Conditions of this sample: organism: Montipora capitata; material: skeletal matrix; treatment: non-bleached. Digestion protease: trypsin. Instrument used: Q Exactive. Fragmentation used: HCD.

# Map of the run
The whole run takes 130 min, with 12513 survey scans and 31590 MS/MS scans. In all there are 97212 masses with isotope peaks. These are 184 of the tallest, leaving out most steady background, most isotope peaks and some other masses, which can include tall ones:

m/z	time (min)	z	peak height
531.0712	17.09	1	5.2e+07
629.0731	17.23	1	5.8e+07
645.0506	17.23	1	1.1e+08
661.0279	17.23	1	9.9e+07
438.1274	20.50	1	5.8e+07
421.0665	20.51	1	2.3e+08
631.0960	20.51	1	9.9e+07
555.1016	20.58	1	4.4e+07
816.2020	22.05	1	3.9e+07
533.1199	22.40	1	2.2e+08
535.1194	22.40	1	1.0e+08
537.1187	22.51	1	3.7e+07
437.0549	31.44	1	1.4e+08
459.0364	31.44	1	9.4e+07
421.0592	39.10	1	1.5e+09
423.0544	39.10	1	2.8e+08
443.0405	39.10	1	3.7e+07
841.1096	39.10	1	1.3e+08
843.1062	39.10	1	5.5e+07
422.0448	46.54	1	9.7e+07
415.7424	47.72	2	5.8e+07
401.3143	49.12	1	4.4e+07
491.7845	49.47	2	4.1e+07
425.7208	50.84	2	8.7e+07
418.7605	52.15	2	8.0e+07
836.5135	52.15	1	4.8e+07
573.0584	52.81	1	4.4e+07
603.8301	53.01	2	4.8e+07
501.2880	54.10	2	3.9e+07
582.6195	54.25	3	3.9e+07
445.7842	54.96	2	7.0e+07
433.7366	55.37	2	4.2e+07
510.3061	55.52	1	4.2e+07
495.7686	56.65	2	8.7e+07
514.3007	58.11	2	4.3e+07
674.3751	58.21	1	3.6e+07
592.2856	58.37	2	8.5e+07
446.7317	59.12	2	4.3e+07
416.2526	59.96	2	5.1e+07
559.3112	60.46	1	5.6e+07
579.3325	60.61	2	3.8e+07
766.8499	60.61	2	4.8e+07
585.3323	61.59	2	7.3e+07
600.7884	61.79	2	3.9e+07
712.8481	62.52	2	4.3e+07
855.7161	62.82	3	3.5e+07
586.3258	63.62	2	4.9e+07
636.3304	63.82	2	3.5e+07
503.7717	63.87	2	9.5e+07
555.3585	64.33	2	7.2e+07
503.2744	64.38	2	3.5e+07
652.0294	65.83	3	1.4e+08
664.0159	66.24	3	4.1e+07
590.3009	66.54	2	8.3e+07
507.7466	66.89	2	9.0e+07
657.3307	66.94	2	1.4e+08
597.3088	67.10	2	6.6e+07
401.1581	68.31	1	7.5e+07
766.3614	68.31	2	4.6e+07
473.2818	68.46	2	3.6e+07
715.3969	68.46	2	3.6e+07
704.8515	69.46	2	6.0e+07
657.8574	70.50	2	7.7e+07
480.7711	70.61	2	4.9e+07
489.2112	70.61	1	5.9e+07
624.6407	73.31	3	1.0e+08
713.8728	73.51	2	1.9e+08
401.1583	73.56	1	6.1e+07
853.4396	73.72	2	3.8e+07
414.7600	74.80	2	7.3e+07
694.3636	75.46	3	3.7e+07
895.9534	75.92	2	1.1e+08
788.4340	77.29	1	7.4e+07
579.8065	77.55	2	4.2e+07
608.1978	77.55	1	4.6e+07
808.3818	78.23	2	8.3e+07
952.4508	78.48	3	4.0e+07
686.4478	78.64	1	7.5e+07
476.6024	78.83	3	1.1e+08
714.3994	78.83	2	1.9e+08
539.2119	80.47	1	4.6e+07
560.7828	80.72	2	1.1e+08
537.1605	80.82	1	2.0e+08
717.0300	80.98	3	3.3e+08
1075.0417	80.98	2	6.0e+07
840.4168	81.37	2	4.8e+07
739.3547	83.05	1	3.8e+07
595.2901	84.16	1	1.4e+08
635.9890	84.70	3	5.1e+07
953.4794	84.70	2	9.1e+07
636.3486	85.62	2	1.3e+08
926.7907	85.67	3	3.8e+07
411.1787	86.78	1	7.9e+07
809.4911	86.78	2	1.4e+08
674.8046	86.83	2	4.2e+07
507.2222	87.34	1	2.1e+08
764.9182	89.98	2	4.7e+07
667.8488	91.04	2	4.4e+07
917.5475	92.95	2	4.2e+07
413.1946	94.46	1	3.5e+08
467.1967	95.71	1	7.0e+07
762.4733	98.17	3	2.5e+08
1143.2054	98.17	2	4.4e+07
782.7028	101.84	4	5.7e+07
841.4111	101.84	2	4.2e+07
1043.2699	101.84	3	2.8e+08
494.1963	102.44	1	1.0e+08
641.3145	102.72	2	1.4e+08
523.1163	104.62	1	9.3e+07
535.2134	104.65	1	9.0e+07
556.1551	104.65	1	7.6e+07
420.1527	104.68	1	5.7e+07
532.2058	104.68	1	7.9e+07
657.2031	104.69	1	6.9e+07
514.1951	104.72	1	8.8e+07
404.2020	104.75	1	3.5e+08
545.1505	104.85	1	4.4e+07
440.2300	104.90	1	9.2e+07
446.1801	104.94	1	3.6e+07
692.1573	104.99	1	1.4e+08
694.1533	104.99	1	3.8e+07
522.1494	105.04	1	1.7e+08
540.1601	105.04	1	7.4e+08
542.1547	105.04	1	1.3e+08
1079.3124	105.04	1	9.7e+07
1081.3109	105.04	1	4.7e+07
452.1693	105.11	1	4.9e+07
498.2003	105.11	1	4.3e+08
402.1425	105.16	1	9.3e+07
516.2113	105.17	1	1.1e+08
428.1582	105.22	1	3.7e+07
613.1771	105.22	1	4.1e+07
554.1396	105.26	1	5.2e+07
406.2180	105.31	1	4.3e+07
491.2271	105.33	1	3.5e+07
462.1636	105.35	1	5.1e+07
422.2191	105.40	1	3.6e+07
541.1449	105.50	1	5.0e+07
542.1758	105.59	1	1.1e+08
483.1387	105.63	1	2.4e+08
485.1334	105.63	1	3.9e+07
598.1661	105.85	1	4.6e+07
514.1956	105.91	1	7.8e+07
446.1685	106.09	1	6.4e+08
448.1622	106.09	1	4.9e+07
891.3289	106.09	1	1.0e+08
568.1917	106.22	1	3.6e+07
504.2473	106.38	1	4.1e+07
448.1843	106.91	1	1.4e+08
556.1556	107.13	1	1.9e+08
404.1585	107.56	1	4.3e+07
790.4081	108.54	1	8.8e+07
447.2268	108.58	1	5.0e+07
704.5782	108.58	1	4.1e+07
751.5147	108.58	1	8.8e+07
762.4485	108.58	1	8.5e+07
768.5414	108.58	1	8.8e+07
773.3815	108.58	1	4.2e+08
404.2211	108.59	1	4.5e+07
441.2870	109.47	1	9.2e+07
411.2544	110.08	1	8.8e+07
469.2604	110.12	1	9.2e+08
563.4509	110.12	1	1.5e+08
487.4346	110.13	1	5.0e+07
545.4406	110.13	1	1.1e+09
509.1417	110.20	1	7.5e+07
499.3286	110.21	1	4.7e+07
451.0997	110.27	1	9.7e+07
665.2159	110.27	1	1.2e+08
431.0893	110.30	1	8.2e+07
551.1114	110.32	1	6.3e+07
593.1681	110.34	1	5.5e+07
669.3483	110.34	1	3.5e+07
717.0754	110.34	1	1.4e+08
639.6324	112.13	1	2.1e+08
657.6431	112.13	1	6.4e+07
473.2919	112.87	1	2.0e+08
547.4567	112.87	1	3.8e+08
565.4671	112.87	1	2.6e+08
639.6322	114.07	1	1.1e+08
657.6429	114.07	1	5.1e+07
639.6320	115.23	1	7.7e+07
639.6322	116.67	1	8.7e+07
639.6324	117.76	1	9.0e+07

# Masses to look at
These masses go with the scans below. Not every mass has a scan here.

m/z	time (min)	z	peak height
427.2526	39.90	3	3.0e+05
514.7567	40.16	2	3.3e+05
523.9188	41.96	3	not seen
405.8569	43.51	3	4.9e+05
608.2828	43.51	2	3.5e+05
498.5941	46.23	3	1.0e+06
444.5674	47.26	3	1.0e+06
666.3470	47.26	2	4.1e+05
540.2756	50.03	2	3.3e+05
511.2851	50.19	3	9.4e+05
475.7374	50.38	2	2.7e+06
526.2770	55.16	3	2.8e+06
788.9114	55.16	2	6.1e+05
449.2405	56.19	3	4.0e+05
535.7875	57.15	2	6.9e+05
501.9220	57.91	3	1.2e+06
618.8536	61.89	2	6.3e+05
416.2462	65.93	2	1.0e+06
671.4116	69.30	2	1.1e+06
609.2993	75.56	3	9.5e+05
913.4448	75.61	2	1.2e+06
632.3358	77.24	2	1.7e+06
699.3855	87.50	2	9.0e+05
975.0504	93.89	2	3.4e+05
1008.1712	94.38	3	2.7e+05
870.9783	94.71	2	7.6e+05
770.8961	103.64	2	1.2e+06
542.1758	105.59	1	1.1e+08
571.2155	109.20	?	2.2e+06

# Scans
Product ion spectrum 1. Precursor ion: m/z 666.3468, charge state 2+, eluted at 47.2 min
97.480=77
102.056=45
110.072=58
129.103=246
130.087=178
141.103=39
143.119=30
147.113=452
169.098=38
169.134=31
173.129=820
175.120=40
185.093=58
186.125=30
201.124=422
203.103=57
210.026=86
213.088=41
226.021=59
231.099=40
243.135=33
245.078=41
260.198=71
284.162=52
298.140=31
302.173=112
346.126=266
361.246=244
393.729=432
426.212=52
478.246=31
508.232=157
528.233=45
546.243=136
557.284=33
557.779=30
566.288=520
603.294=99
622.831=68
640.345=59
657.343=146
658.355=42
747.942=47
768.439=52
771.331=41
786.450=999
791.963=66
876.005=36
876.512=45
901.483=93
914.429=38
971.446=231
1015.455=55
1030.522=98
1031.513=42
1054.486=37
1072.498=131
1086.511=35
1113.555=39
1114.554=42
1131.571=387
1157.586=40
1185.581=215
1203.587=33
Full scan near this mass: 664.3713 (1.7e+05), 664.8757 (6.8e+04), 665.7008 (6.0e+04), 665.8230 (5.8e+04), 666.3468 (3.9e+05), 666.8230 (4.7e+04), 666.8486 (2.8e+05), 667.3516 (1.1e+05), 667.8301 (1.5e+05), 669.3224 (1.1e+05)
Assignment: SITEDPRGDTLK 0.99
Peak annotations: 786.450 (y_7); 173.129 (a_2); 566.288 (y_10²⁺); 147.113 (y_1); 393.729 (y_7²⁺); 201.124 (b_2); 1131.571 (y_10); 346.126 (internal-TED); 129.103 (y_1-H2O); 361.246 (y_3); 971.446 (b_9); 1185.581 (b_11); 130.087 (y_1-NH3); 657.343 (p-H2O²⁺); 546.243 (b_5); 1072.498 (b_10); 302.173 (b_3); 1030.522 (y_9); 901.483 (y_8); 260.198 (y_2); 622.831 (y_11²⁺); 640.345 (internal-PRGDTL); 185.093 (internal-DP-CO); 203.103 (internal-TE-CO); 768.439 (y_7-H2O); 426.212 (internal-DPRG); 284.162 (b_3-H2O); 102.056 (Imm-E); 528.233 (b_5-H2O); 1114.554 (y_10-H2O 13C); 213.088 (internal-DP); 245.078 (internal-ED); 1157.586 (a_11); 231.099 (internal-TE); 1113.555 (y_10-H2O); 1054.486 (b_10-H2O); 557.284 (y_10-H2O²⁺); 557.779 (y_10-NH3²⁺)

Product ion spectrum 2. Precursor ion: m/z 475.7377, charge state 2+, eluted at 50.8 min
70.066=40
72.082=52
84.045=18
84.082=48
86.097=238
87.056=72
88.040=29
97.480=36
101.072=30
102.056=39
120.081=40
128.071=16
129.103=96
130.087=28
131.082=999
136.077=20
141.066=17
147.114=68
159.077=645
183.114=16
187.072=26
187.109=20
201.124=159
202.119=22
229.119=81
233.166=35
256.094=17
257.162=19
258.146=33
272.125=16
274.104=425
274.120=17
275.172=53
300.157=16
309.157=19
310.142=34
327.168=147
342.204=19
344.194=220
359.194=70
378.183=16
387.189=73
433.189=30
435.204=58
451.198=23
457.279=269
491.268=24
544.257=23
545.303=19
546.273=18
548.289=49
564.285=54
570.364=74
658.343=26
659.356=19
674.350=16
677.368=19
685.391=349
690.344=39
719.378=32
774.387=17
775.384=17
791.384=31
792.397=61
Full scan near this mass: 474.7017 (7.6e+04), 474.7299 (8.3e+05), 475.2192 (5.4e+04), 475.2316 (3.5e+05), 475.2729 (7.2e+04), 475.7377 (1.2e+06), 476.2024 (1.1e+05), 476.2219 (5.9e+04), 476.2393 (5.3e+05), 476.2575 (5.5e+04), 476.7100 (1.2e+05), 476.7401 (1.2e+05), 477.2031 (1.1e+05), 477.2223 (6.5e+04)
Assignment: unidentified

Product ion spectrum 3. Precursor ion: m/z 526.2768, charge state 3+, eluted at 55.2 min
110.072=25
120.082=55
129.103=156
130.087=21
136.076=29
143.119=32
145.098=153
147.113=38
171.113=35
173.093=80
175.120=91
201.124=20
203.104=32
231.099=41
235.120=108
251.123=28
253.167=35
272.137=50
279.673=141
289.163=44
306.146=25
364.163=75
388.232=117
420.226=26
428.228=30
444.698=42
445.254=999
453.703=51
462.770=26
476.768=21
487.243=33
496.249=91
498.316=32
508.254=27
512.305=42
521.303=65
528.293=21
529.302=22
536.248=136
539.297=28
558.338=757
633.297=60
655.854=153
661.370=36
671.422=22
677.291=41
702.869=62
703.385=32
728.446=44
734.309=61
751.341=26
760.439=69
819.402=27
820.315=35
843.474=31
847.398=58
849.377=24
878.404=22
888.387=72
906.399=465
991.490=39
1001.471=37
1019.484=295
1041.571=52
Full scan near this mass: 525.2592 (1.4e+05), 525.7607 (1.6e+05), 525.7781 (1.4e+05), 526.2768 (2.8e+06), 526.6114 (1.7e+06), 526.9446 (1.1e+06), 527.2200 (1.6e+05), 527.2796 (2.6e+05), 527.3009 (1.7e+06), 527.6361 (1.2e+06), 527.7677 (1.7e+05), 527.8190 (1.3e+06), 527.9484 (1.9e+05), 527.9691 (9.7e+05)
Assignment: TAPHEPTDGIIGVNR 0.99
Peak annotations: 445.254 (y_4); 558.338 (y_5); 906.399 (b_9); 1019.484 (b_10); 145.098 (a_2); 279.673 (y_5²⁺); 536.248 (b_5); 388.232 (y_3); 235.120 (internal-PH); 175.120 (y_1); 173.093 (b_2); 364.163 (internal-PHE); 888.387 (b_9-H2O); 702.869 (y_13²⁺); 633.297 (b_6); 1041.571 (y_10); 453.703 (b_9²⁺); 272.137 (y_2-NH3); 728.446 (y_7); 289.163 (y_2); 444.698 (b_9-H2O²⁺); 677.291 (internal-PHEPTD); 991.490 (a_10); 1001.471 (b_10-H2O); 171.113 (internal-GI); 143.119 (internal-GI-CO); 843.474 (y_8); 428.228 (y_4-NH3); 508.254 (a_5); 110.072 (Imm-H); 849.377 (b_8); 878.404 (a_9); 671.422 (y_6)

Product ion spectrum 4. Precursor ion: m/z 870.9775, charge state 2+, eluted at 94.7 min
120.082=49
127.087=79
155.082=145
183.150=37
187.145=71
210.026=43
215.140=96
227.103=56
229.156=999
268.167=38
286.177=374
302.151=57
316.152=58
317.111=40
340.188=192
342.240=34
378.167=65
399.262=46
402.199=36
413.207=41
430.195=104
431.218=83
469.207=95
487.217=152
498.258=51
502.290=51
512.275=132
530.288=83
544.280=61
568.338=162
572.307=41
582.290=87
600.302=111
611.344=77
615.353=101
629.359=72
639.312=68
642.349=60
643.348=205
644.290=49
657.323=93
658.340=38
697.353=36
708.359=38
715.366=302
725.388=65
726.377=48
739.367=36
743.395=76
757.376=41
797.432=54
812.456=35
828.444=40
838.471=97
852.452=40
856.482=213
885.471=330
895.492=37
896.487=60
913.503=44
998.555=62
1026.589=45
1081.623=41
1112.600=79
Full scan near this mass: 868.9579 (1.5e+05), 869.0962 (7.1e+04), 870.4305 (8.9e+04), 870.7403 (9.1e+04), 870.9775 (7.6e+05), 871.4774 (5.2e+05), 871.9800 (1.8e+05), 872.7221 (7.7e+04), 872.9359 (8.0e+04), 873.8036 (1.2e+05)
Assignment: TITDVVNIGIGGSDLGPL 0.99
Peak annotations: 229.156 (y_2); 286.177 (y_3); 885.471 (y_10); 715.366 (y_8); 856.482 (b_8); 155.082 (internal-GP); 512.275 (b_5-H2O); 838.471 (b_8-H2O); 215.140 (b_2); 530.288 (b_5); 431.218 (b_4); 1112.600 (y_12); 127.087 (internal-GP-CO); 611.344 (b_6-H2O); 743.395 (b_7); 629.359 (b_6); 187.145 (a_2); 725.388 (b_7-H2O); 998.555 (y_11); 316.152 (internal-TDV); 502.290 (a_5); 726.377 (b_7-NH3); 399.262 (y_4); 1026.589 (b_10); 913.503 (b_9); 413.207 (b_4-H2O); 828.444 (y_9); 317.111 (internal-GGSD); 658.340 (y_7); 268.167 (y_3-H2O); 895.492 (b_9-H2O); 697.353 (y_8-H2O)

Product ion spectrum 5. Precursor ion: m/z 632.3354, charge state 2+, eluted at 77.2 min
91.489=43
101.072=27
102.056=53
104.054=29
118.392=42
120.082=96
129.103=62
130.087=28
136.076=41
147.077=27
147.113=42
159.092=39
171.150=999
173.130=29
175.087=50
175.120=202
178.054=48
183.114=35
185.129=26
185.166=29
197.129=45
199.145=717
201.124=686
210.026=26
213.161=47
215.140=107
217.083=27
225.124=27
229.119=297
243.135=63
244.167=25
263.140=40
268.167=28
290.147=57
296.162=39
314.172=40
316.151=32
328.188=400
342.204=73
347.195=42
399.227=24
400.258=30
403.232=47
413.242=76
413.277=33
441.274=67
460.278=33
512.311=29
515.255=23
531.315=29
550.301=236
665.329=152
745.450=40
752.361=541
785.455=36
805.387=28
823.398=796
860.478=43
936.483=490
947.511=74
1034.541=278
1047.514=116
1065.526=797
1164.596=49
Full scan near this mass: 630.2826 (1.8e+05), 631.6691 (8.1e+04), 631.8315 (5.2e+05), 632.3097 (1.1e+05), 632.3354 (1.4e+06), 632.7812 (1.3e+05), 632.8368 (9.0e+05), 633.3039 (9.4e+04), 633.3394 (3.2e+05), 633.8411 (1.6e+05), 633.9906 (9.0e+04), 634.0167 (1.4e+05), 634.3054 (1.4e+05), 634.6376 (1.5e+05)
Assignment: VVELASDFLDR 0.99
Peak annotations: 171.150 (a_2); 1065.526 (y_9); 823.398 (y_7); 199.145 (b_2); 201.124 (internal-VE-CO); 752.361 (y_6); 936.483 (y_8); 328.188 (b_3); 229.119 (internal-VE); 550.301 (y_4); 175.120 (y_1); 665.329 (y_5); 1047.514 (y_9-H2O); 215.140 (internal-EL-CO); 120.082 (Imm-F); 413.242 (internal-VELA); 342.204 (internal-VEL); 441.274 (b_4); 243.135 (internal-EL); 290.147 (y_2); 102.056 (Imm-E); 1164.596 (y_10); 403.232 (y_3); 314.172 (internal-ELA); 296.162 (internal-ELA-H2O); 413.277 (a_4); 512.311 (b_5); 805.387 (y_7-H2O); 225.124 (internal-EL-H2O); 185.129 (internal-LA)

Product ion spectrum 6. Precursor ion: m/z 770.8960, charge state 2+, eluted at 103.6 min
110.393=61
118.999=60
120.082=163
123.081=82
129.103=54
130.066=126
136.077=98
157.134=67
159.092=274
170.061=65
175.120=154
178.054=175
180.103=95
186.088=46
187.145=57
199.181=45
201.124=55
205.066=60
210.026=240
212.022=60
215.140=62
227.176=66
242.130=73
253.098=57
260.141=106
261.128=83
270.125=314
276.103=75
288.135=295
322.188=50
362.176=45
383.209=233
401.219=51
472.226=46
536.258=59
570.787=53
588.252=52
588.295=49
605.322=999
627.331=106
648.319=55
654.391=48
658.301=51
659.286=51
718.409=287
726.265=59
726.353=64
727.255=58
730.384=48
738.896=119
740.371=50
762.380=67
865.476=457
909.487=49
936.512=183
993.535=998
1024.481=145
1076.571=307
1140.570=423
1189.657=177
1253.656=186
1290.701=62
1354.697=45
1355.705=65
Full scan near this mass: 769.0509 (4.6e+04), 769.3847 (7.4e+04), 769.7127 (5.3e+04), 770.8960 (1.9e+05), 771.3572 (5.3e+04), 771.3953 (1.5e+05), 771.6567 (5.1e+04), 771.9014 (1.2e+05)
Assignment: WTIM[Oxidation]GAFLPWFR 0.99
Peak annotations: 605.322 (y_4); 993.535 (y_8); 865.476 (y_6); 1140.570 (y_9); 270.125 (b_2-H2O); 1076.571 (y_9-CH4SO); 288.135 (b_2); 718.409 (y_5); 159.092 (Imm-W); 383.209 (b_3-H2O); 1253.656 (y_10); 936.512 (y_7); 1189.657 (y_10-CH4SO); 120.082 (Imm-F); 175.120 (y_1); 738.896 (p-CH4SO²⁺); 627.331 (y_10²⁺); 260.141 (a_2); 261.128 (internal-IM[Oxidation]); 276.103 (internal-M[Oxidation]GA); 762.380 (p-NH3²⁺); 1355.705 (y_11 13C); 215.140 (internal-TI); 1290.701 (y_11-CH4SO); 205.066 (internal-M[Oxidation]G); 187.145 (internal-TI-CO); 570.787 (y_9²⁺); 658.301 (b_6-H2O); 401.219 (b_3); 322.188 (y_2); 588.295 (y_4-NH3); 362.176 (internal-TIM[Oxidation]); 1354.697 (y_11)

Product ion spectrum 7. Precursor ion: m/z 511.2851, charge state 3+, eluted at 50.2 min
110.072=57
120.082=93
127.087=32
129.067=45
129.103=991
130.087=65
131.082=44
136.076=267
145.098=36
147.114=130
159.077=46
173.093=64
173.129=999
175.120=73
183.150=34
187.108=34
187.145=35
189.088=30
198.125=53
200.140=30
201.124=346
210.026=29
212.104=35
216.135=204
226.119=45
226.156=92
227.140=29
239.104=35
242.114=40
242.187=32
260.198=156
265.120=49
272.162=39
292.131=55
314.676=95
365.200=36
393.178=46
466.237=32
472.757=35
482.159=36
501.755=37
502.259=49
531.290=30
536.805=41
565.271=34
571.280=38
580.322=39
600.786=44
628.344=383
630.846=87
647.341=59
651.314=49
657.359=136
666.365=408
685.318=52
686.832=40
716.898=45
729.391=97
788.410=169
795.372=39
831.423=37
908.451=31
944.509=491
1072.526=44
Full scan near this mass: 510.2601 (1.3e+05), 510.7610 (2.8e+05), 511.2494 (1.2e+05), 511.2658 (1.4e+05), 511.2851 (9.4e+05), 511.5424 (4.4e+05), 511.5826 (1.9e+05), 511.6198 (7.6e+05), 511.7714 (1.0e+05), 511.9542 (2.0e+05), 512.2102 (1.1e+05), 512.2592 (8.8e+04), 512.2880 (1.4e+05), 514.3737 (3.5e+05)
Assignment: SLATSKPTVNSADLK 0.99
Peak annotations: 173.129 (a_2); 129.103 (y_1-H2O); 944.509 (y_9); 666.365 (y_13²⁺); 201.124 (b_2); 216.135 (internal-SK); 260.198 (y_2); 657.359 (y_13-H2O²⁺); 147.114 (y_1); 226.156 (internal-KP); 630.846 (y_12²⁺); 130.087 (y_1-NH3); 173.093 (internal-AT); 647.341 (y_6); 198.125 (internal-SK-H2O); 159.077 (internal-SA); 131.082 (internal-SA-CO); 536.805 (y_10²⁺); 272.162 (b_3); 580.322 (y_11²⁺); 145.098 (internal-AT-CO); 472.757 (y_9²⁺); 242.187 (y_2-H2O); 189.088 (internal-TS)

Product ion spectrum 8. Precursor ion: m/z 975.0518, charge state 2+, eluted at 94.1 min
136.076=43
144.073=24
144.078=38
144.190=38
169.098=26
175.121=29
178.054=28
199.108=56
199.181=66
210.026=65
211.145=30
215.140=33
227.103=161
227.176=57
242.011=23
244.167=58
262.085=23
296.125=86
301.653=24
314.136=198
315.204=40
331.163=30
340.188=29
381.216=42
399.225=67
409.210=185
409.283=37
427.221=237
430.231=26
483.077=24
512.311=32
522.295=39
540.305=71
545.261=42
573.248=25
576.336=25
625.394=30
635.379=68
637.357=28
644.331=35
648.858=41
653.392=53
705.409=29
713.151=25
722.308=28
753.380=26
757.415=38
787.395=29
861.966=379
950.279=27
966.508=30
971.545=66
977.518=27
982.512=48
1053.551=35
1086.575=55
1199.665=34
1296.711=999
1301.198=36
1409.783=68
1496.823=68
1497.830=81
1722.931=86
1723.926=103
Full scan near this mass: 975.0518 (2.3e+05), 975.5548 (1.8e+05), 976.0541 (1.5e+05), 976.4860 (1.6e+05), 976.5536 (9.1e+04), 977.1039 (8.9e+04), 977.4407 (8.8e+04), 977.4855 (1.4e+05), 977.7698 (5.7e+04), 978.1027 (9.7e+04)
Assignment: ILPESLPLDTLLVDDAPK 0.99
Peak annotations: 1296.711 (y_12); 861.966 (y_16²⁺); 427.221 (internal-LPES); 314.136 (internal-PES); 227.103 (internal-PE); 1723.926 (y_16 13C); 1722.931 (y_16); 296.125 (internal-PES-H2O); 1497.830 (y_14 13C); 540.305 (b_5); 1409.783 (y_13); 635.379 (b_6-H2O); 1496.823 (y_14); 199.181 (a_2); 971.545 (y_9); 244.167 (y_2); 227.176 (b_2); 199.108 (internal-PE-CO); 1086.575 (y_10); 653.392 (b_6); 545.261 (y_5); 648.858 (y_12²⁺); 315.204 (y_3); 522.295 (b_5-H2O); 757.415 (y_7); 644.331 (y_6); 1199.665 (y_11); 215.140 (internal-TL); 512.311 (a_5); 625.394 (a_6); 211.145 (internal-LP); 340.188 (internal-LPE); 705.409 (y_13²⁺); 637.357 (internal-PESLPL); 430.231 (y_4); 169.098 (internal-AP)

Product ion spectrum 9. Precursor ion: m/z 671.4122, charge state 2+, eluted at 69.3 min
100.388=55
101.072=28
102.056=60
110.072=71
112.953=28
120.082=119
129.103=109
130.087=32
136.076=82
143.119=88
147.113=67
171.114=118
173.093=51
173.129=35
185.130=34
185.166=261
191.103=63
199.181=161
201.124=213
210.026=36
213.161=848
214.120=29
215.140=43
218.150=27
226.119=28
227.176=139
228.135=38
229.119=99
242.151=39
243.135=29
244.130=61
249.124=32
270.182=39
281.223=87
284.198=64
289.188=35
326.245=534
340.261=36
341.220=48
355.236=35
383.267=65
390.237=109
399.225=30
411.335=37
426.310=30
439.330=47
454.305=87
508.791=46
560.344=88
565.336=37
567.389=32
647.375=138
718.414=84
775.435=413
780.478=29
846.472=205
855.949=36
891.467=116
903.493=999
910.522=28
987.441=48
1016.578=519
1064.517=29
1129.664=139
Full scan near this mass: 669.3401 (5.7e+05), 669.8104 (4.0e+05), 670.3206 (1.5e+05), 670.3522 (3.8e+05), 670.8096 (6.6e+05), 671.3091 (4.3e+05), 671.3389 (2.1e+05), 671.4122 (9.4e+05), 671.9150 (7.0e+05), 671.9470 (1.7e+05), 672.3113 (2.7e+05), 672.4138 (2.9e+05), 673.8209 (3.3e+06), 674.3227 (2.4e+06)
Assignment: VLILGAGSAGITAAK 0.95
Peak annotations: 903.493 (y_11); 213.161 (b_2); 326.245 (b_3); 1016.578 (y_12); 775.435 (y_9); 185.166 (a_2); 201.124 (y_2-NH3); 846.472 (y_10); 199.181 (internal-LI-CO); 1129.664 (y_13); 227.176 (internal-LI); 171.114 (internal-LG); 390.237 (y_4); 129.103 (y_1-H2O); 143.119 (internal-LG-CO); 560.344 (y_6); 718.414 (y_8); 147.113 (y_1); 284.198 (internal-ILG); 244.130 (internal-TAA); 173.093 (internal-TA); 439.330 (b_4); 508.791 (y_12²⁺); 215.140 (internal-IT); 242.151 (internal-LGA); 411.335 (a_4); 565.336 (y_13²⁺); 340.261 (internal-LIL); 355.236 (internal-ILGA); 289.188 (y_3); 567.389 (b_6); 130.087 (y_1-NH3); 226.119 (internal-TAA-H2O); 218.150 (y_2)

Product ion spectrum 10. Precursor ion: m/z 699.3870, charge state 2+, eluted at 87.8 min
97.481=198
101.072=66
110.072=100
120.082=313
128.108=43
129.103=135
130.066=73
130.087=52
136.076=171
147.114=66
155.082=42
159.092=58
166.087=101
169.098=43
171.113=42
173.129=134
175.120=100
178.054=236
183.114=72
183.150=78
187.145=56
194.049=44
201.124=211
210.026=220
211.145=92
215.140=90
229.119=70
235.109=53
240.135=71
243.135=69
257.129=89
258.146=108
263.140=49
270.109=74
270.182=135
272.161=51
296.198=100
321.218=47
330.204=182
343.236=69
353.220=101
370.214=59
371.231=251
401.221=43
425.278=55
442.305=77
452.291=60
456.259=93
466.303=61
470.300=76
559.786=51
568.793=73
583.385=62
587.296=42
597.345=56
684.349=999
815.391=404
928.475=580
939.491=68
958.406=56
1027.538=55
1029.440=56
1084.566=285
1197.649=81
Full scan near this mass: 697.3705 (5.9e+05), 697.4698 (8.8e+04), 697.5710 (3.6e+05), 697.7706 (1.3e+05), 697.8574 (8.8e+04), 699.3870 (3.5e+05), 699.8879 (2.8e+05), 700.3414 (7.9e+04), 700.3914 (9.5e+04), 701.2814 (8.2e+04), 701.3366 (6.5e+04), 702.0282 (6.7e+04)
Assignment: VTLGVLMPPWER 0.99
Peak annotations: 684.349 (y_5); 928.475 (y_7); 815.391 (y_6); 1084.566 (y_9); 371.231 (b_4); 201.124 (b_2); 270.182 (internal-LGV); 173.129 (a_2); 353.220 (b_4-H2O); 175.120 (y_1); 296.198 (b_3-H2O); 215.140 (internal-TL); 1197.649 (y_10); 442.305 (a_5); 470.300 (b_5); 183.114 (b_2-H2O); 343.236 (a_4); 583.385 (b_6); 452.291 (b_5-H2O); 159.092 (Imm-W); 187.145 (internal-TL-CO); 1027.538 (y_8); 272.161 (internal-TLG); 401.221 (internal-GVLM); 171.113 (internal-LG); 587.296 (y_4)

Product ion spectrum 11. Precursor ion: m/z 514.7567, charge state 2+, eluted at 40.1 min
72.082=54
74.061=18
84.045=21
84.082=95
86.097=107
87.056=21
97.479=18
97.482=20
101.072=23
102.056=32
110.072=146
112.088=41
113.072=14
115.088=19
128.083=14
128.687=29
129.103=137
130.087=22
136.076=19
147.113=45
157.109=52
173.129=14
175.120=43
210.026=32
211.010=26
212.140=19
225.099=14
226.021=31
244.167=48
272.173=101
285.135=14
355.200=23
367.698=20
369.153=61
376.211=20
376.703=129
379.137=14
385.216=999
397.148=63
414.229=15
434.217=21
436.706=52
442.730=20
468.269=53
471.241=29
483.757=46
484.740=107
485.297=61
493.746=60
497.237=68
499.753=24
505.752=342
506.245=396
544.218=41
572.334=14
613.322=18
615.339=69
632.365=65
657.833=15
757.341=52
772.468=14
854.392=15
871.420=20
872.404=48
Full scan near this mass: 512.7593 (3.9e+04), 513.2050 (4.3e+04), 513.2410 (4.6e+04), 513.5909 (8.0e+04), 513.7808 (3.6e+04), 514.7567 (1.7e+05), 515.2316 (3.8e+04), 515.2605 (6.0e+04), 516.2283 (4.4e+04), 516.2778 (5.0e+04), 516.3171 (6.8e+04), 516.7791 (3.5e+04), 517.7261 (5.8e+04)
Assignment: SGDHFGRPR 0.99
Peak annotations: 385.216 (y_6²⁺); 506.245 (p-NH3²⁺); 505.752 (p-H2O²⁺); 110.072 (Imm-H); 376.703 (y_6-NH3²⁺); 272.173 (y_2); 615.339 (y_5-NH3); 632.365 (y_5); 397.148 (b_4); 485.297 (y_4); 369.153 (a_4); 468.269 (y_4-NH3); 757.341 (b_7); 157.109 (y_1-H2O); 175.120 (y_1); 544.218 (b_5); 112.088 (Imm-R-NH3); 471.241 (y_8²⁺); 434.217 (y_7-NH3²⁺); 442.730 (y_7²⁺); 854.392 (b_8); 379.137 (b_4-H2O); 285.135 (internal-HF)

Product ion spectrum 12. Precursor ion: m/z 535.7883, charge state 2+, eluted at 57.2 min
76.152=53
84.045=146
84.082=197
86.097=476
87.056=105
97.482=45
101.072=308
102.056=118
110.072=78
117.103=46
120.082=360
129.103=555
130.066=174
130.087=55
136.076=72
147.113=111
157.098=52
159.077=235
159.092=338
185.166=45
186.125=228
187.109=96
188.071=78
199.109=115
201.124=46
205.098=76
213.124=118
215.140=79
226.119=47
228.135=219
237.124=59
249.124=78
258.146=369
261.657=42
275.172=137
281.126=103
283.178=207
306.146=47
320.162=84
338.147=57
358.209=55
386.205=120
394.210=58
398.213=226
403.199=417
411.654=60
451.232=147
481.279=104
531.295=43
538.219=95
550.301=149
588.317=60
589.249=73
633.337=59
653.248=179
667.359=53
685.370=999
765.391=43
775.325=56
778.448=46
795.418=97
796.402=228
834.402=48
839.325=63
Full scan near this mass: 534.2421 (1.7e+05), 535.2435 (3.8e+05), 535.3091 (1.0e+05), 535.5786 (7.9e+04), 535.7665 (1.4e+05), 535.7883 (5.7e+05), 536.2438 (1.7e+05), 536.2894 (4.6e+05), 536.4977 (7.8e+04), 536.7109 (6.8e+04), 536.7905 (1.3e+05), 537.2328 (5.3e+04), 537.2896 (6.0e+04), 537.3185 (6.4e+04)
Assignment: TGVQPGKPTW 0.99
Peak annotations: 685.370 (y_6); 403.199 (y_3); 258.146 (b_3); 159.092 (Imm-W); 101.072 (Imm-Q); 159.077 (b_2); 796.402 (y_7-NH3); 398.213 (y_7-H2O²⁺); 283.178 (internal-PGK); 84.082 (Imm-K-NH3); 84.045 (Imm-Q-NH3); 386.205 (b_4); 481.279 (internal-PGKPT); 795.418 (y_7-H2O); 205.098 (y_1); 588.317 (y_5); 358.209 (a_4); 667.359 (y_6-H2O); 306.146 (y_2); 531.295 (y_4)

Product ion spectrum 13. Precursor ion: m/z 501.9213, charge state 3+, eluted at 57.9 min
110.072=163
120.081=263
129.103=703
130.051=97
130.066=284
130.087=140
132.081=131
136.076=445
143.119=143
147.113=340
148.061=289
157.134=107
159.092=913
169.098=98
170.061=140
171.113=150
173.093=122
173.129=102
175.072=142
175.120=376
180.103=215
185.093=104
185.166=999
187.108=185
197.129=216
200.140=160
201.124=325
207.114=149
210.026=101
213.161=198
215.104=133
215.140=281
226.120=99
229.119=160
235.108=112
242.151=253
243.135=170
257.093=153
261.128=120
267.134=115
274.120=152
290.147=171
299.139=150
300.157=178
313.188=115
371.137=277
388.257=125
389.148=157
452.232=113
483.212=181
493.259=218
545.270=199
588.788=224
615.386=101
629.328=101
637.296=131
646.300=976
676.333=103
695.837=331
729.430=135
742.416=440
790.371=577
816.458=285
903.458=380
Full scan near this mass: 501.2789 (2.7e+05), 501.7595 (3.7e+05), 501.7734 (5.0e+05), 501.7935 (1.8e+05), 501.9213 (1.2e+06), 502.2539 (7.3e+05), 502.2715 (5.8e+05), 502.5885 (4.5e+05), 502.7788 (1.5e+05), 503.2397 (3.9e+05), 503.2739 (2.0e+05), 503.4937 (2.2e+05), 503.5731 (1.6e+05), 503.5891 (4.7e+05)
Assignment: IVDSWINEKEDR 0.99
Peak annotations: 185.166 (a_2); 646.300 (y_10²⁺); 159.092 (Imm-W); 790.371 (y_6); 903.458 (y_7); 175.120 (y_1); 695.837 (y_11²⁺); 371.137 (internal-DSW-H2O); 588.788 (y_9²⁺); 545.270 (y_8²⁺); 213.161 (b_2); 290.147 (y_2); 389.148 (internal-DSW); 637.296 (y_10-H2O²⁺); 452.232 (y_7²⁺); 676.333 (y_5)

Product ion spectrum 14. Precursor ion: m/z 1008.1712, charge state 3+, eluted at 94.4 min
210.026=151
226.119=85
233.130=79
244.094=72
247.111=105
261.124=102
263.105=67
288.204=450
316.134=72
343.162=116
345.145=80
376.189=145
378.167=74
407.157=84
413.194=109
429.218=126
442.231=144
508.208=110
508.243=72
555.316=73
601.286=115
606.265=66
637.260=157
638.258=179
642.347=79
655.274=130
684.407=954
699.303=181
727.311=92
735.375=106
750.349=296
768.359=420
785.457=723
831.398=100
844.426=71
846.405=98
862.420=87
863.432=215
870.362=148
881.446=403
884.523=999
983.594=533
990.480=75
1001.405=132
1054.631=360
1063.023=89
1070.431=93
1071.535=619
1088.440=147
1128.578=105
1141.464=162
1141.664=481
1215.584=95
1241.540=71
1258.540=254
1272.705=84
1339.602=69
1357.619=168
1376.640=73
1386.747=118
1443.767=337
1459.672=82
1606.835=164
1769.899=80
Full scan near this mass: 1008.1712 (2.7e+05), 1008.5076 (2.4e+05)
Assignment: TYQDFLIPSSTYYGGGMSAVVTPIADIR 0.99
Peak annotations: 884.523 (y_8); 684.407 (y_6); 785.457 (y_7); 1071.535 (y_21²⁺); 983.594 (y_9); 1141.664 (y_11); 288.204 (y_2); 768.359 (b_6); 881.446 (b_7); 1054.631 (y_10); 1443.767 (y_15); 750.349 (b_6-H2O); 863.432 (b_7-H2O); 699.303 (internal-PSSTYY); 1606.835 (y_16); 637.260 (b_5-H2O); 376.189 (internal-DFL); 655.274 (b_5); 1386.747 (y_14); 508.208 (b_4); 247.111 (b_2-H2O); 1063.023 (y_21-NH3²⁺); 407.157 (internal-YQD); 1272.705 (y_12); 1769.899 (y_17); 244.094 (internal-QD); 263.105 (internal-DF)

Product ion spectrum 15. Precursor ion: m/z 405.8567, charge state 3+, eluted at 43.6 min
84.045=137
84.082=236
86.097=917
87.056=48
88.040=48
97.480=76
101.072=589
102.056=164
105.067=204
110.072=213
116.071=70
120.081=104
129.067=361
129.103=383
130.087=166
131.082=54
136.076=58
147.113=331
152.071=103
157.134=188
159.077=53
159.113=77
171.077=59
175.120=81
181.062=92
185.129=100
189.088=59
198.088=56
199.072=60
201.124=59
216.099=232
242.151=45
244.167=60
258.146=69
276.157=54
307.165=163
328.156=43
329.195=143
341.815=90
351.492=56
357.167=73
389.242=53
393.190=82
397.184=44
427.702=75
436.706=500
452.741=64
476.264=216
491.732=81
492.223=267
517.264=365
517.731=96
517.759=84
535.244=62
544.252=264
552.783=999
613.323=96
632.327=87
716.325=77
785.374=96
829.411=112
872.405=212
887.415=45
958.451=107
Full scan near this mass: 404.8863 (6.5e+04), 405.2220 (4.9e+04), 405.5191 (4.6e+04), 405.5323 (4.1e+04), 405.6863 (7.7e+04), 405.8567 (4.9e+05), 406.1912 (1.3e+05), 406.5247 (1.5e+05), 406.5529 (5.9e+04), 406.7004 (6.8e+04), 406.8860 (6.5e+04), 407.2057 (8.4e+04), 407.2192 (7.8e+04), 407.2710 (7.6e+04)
Assignment: GASQSGDHFGRP 0.99
Peak annotations: 101.072 (a_2); 436.706 (y_8²⁺); 129.067 (b_2); 492.223 (y_9-NH3²⁺); 544.252 (y_10²⁺); 216.099 (b_3); 476.264 (y_4); 110.072 (Imm-H); 872.405 (y_8); 307.165 (y_5²⁺); 329.195 (y_3); 84.045 (Imm-Q-NH3); 120.081 (Imm-F); 785.374 (y_7); 613.323 (y_5); 393.190 (y_7²⁺); 491.732 (y_9-H2O²⁺); 427.702 (y_8-H2O²⁺); 116.071 (y_1); 535.244 (y_10-H2O²⁺); 198.088 (b_3-H2O); 88.040 (Imm-D)

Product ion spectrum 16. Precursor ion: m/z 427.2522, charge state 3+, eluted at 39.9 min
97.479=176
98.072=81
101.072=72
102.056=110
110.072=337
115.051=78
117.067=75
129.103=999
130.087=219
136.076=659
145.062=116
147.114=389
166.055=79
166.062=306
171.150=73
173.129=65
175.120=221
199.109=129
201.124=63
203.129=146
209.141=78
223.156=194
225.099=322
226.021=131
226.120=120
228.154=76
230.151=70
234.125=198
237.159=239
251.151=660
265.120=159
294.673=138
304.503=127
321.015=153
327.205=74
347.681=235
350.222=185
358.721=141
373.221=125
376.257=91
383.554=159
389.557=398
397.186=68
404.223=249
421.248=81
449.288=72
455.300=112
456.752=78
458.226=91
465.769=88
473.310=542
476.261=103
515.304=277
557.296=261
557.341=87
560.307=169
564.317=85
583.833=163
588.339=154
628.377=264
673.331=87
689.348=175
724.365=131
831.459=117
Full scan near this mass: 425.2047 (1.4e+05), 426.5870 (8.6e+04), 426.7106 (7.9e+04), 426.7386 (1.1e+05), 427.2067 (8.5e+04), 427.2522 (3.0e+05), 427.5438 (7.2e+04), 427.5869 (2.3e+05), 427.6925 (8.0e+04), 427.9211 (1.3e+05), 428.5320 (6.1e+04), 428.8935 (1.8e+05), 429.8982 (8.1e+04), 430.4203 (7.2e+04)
Assignment: LHVVDKDPTKK 0.99
Peak annotations: 129.103 (y_1-H2O); 251.151 (b_2); 473.310 (y_4); 389.557 (y_10³⁺); 147.114 (y_1); 110.072 (Imm-H); 515.304 (y_9²⁺); 404.223 (b_7²⁺); 237.159 (y_4²⁺); 130.087 (y_1-NH3); 223.156 (a_2); 350.222 (b_3); 583.833 (y_10²⁺); 588.339 (y_5); 358.721 (y_6²⁺); 294.673 (y_5²⁺); 831.459 (y_7); 455.300 (y_4-H2O); 458.226 (internal-VDKD); 376.257 (y_3); 465.769 (y_8²⁺); 564.317 (b_5); 421.248 (p-H2O³⁺); 228.154 (y_4-H2O²⁺); 327.205 (internal-PTK); 449.288 (b_4)

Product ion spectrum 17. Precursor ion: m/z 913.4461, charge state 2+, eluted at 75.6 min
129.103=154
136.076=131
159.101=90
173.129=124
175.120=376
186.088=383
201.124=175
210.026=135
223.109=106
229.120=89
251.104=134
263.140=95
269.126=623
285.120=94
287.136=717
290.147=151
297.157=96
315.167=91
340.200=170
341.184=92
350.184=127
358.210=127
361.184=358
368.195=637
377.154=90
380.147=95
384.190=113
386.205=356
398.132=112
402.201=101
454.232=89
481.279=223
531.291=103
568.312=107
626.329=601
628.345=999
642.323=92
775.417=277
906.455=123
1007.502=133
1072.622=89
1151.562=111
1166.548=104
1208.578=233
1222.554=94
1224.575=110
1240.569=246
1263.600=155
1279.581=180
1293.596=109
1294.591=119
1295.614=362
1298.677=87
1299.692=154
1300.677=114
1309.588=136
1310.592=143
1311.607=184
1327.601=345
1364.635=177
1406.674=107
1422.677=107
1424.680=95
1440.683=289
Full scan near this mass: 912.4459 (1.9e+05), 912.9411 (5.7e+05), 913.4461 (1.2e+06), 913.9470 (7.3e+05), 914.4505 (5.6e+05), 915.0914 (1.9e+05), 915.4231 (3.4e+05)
Assignment: ANTVLSGGSTMYPGISDR 0.90
Peak annotations: 287.136 (b_3); 368.195 (b_4-H2O); 269.126 (b_3-H2O); 626.329 (y_6-H2O); 186.088 (b_2); 175.120 (y_1); 386.205 (b_4); 1327.601 (y_13); 1440.683 (y_14); 1240.569 (y_12); 481.279 (b_5-H2O); 201.124 (internal-TV); 290.147 (y_2); 1310.592 (y_13-H2O 13C); 1309.588 (y_13-H2O); 136.076 (Imm-Y); 358.210 (a_4); 173.129 (internal-TV-CO); 568.312 (b_6-H2O); 1422.677 (y_14-H2O); 297.157 (internal-NTV-H2O); 1222.554 (y_12-H2O); 315.167 (internal-NTV)

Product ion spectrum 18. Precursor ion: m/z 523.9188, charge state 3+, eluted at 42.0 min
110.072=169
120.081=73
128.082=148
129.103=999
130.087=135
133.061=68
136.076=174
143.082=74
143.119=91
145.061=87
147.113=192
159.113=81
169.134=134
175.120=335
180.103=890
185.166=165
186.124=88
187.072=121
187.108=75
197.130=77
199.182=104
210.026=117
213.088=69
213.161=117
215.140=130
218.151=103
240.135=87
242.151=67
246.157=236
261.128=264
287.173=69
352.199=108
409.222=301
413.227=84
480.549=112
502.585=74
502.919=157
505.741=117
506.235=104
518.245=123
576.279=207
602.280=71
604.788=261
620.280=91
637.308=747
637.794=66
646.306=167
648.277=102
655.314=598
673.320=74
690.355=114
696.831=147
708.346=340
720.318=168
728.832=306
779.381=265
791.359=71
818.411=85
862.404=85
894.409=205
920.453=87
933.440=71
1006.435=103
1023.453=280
Assignment: M[Oxidation]ITGKEDAANNYAR 0.50 or M[Oxidation]LTGKEDAANNYAR 0.50
These differ only by I and L, which have the same mass.
Peak annotations (top candidate): 637.308 (y_5); 655.314 (y_12²⁺); 708.346 (y_6); 175.120 (y_1); 409.222 (y_3); 1023.453 (y_9); 779.381 (y_7); 261.128 (b_2); 604.788 (y_11²⁺); 246.157 (y_2); 576.279 (y_10²⁺); 894.409 (y_8); 136.076 (Imm-Y); 646.306 (y_12-H2O²⁺); 215.140 (internal-IT); 518.245 (p-NH3³⁺); 187.072 (internal-DA); 506.235 (y_4-NH3); 1006.435 (y_9-NH3); 620.280 (y_5-NH3); 186.124 (internal-GK); 862.404 (b_8); 197.130 (b_2-CH4SO); 143.082 (internal-AA); 502.585 (p-CH4SO³⁺); 791.359 (b_7); 933.440 (b_9); 287.173 (internal-TGK)

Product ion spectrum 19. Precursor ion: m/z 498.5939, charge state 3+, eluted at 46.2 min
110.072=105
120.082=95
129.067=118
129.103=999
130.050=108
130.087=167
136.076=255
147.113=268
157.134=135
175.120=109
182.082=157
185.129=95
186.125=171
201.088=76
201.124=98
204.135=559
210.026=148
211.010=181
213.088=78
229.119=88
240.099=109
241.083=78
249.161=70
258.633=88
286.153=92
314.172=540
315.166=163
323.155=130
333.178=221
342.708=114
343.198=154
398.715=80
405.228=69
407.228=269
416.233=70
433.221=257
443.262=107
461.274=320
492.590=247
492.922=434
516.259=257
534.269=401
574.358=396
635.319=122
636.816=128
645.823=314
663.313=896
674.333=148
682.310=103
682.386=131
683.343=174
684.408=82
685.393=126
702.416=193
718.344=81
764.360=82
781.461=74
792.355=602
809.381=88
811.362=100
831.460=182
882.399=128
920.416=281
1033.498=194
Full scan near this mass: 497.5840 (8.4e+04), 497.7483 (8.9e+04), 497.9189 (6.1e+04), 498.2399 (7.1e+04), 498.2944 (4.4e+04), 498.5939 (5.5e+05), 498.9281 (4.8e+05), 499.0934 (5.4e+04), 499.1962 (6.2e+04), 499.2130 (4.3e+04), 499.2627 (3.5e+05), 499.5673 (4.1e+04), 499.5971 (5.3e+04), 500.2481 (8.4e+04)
Assignment: REFTEEQLKEGK 0.99
Peak annotations: 129.103 (y_1-H2O); 663.313 (b_5); 792.355 (b_6); 204.135 (y_2); 492.922 (p-NH3³⁺); 534.269 (b_4); 574.358 (y_5); 461.274 (y_4); 645.823 (b_10²⁺); 920.416 (b_7); 407.228 (y_7-H2O²⁺); 147.113 (y_1); 433.221 (b_3); 516.259 (b_4-H2O); 492.590 (p-H2O³⁺); 333.178 (y_3); 1033.498 (b_8); 702.416 (y_6); 831.460 (y_7); 186.125 (y_2-H2O); 130.087 (y_1-NH3); 315.166 (y_3-H2O); 343.198 (y_6-NH3²⁺); 674.333 (b_11²⁺); 323.155 (b_5-H2O²⁺); 636.816 (b_10-H2O²⁺); 685.393 (y_6-NH3); 635.319 (a_5); 342.708 (y_6-H2O²⁺); 443.262 (y_4-H2O); 120.082 (Imm-F); 286.153 (b_2); 258.633 (b_4-H2O²⁺); 684.408 (y_6-H2O); 764.360 (a_6); 416.233 (y_7²⁺); 405.228 (a_3)

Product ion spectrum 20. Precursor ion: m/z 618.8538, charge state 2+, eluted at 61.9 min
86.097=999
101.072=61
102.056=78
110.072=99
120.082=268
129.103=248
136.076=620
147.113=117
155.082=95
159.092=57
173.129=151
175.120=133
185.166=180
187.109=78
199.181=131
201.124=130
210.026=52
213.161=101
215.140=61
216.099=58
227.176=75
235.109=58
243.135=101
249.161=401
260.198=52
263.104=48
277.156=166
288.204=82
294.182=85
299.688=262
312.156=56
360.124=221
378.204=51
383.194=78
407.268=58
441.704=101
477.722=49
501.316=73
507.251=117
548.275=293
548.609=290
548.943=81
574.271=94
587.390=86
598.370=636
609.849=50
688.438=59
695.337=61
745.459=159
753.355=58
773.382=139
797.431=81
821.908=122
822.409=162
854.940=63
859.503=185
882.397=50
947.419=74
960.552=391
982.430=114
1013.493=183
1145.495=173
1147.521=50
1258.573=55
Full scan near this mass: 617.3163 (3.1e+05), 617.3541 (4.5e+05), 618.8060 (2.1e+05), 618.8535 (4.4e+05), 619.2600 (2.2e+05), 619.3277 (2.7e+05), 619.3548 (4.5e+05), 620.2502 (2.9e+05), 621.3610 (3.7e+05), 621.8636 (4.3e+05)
Assignment: LYTNGTSVIIR 0.99
Peak annotations: 86.097 (Imm-L/I); 136.076 (Imm-Y); 249.161 (a_2); 960.552 (y_9); 859.503 (y_8); 277.156 (b_2); 745.459 (y_7); 175.120 (y_1); 587.390 (y_5); 288.204 (y_2); 688.438 (y_6); 378.204 (b_3); 609.849 (p-H2O²⁺)

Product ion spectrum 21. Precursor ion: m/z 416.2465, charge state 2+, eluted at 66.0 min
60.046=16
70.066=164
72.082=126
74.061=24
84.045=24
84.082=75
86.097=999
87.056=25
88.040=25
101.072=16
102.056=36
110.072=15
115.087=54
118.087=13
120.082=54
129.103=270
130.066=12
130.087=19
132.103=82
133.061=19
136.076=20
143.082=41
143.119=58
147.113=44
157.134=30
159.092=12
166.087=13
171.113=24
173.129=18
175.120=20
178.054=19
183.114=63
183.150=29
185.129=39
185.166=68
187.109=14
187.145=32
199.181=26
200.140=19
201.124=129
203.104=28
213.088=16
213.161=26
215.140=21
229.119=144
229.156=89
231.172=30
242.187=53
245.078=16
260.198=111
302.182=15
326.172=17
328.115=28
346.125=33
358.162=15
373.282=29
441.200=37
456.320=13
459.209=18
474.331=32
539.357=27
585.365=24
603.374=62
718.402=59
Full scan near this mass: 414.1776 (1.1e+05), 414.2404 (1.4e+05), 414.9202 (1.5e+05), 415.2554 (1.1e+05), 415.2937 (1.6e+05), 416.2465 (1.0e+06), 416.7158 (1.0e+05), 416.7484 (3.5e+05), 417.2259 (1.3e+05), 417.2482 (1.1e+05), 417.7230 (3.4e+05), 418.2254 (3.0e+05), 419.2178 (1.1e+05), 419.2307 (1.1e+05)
Assignment: LDETLKL 0.99
Peak annotations: 86.097 (Imm-L/I); 229.119 (b_2); 201.124 (a_2); 260.198 (y_2); 229.156 (y_4-NH3²⁺); 132.103 (y_1); 84.082 (Imm-K-NH3); 603.374 (y_5); 718.402 (y_6); 242.187 (y_2-H2O); 441.200 (b_4-H2O); 102.056 (Imm-E); 346.125 (internal-DET); 187.145 (internal-TL-CO); 474.331 (y_4); 373.282 (y_3); 328.115 (internal-DET-H2O); 88.040 (Imm-D); 585.365 (y_5-H2O); 84.045 (Imm-E-H2O); 74.061 (Imm-T); 215.140 (internal-TL); 459.209 (b_4); 245.078 (internal-DE); 358.162 (b_3); 456.320 (y_4-H2O)

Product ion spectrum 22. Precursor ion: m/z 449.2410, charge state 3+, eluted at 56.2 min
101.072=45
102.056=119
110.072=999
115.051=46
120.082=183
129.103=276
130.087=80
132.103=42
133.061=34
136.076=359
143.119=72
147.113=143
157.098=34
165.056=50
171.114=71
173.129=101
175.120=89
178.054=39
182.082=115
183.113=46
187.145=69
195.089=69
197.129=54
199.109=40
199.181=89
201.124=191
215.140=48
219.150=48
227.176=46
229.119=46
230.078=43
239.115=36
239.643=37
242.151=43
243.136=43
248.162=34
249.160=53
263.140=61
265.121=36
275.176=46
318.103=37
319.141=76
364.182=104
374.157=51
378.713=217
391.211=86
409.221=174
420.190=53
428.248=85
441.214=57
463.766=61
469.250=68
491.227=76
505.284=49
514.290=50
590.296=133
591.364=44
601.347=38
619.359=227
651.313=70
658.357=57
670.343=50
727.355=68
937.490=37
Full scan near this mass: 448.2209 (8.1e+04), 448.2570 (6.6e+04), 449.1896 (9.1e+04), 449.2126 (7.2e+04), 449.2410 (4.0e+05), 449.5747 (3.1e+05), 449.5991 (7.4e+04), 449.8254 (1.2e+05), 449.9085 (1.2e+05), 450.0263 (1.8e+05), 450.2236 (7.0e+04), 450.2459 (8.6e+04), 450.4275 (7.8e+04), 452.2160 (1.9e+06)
Assignment: HGLTPLHVATHY 0.99
Peak annotations: 110.072 (Imm-H); 136.076 (Imm-Y); 619.359 (b_6); 378.713 (b_7²⁺); 409.221 (b_4); 590.296 (y_5); 182.082 (y_1); 364.182 (y_6²⁺); 391.211 (b_4-H2O); 428.248 (b_8²⁺); 319.141 (y_2); 491.227 (y_4); 143.119 (internal-GL-CO); 171.114 (internal-GL); 195.089 (b_2); 187.145 (internal-LT-CO); 727.355 (y_6); 469.250 (y_8²⁺); 463.766 (b_9²⁺); 197.129 (internal-LT-H2O); 420.190 (y_3); 514.290 (b_10²⁺); 505.284 (b_10-H2O²⁺); 215.140 (internal-LT); 591.364 (a_6); 199.109 (internal-TP); 601.347 (b_6-H2O); 937.490 (y_8); 239.115 (internal-TH)

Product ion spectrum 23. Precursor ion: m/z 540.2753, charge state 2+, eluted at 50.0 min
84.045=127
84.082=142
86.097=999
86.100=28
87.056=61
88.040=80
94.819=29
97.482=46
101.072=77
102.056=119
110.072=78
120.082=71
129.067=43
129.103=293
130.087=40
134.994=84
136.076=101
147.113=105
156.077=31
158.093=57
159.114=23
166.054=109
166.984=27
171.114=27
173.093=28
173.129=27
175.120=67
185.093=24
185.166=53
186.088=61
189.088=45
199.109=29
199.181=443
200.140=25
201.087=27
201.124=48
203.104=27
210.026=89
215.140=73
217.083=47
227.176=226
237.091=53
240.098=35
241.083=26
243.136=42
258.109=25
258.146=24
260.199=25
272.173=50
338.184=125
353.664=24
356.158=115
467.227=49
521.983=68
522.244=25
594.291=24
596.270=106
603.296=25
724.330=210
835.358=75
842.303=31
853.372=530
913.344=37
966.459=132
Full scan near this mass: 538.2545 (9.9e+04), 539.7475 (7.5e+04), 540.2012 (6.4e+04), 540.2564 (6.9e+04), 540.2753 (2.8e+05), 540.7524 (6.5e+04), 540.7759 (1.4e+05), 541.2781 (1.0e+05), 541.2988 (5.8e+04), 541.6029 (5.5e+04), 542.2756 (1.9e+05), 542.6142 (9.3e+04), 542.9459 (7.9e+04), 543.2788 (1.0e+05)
Assignment: ILEQEEYR 0.99
Peak annotations: 86.097 (Imm-L/I); 853.372 (y_6); 199.181 (a_2); 227.176 (b_2); 724.330 (y_5); 966.459 (y_7); 84.045 (Imm-E-H2O); 338.184 (y_2); 102.056 (Imm-E); 596.270 (y_4); 136.076 (Imm-Y); 101.072 (Imm-Q); 835.358 (y_6-H2O); 215.140 (internal-LE-CO); 175.120 (y_1); 158.093 (y_1-NH3); 467.227 (y_3); 243.136 (internal-LE); 240.098 (internal-EQ-H2O); 258.109 (internal-EQ); 353.664 (y_5-H2O²⁺)

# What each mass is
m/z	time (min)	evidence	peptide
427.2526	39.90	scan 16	LHVVDKDPTKK
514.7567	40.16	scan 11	SGDHFGRPR
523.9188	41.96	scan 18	M[Oxidation]ITGKEDAANNYAR (I or L uncertain)
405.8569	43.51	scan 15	GASQSGDHFGRP
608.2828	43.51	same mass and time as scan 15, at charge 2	GASQSGDHFGRP
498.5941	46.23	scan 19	REFTEEQLKEGK
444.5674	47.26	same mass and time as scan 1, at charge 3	SITEDPRGDTLK
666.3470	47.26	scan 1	SITEDPRGDTLK
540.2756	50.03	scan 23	ILEQEEYR
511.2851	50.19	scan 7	SLATSKPTVNSADLK
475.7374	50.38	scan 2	unknown
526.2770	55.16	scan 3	TAPHEPTDGIIGVNR
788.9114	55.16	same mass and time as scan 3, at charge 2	TAPHEPTDGIIGVNR
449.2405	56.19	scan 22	HGLTPLHVATHY
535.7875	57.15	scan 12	TGVQPGKPTW
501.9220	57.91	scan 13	IVDSWINEKEDR
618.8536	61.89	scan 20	LYTNGTSVIIR
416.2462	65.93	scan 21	LDETLKL
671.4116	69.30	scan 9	VLILGAGSAGITAAK
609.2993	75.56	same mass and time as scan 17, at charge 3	ANTVLSGGSTMYPGISDR
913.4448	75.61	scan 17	ANTVLSGGSTMYPGISDR
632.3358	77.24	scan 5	VVELASDFLDR
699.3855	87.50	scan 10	VTLGVLMPPWER
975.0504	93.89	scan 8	ILPESLPLDTLLVDDAPK
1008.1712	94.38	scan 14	TYQDFLIPSSTYYGGGMSAVVTPIADIR
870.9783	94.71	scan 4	TITDVVNIGIGGSDLGPL
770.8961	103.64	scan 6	WTIM[Oxidation]GAFLPWFR
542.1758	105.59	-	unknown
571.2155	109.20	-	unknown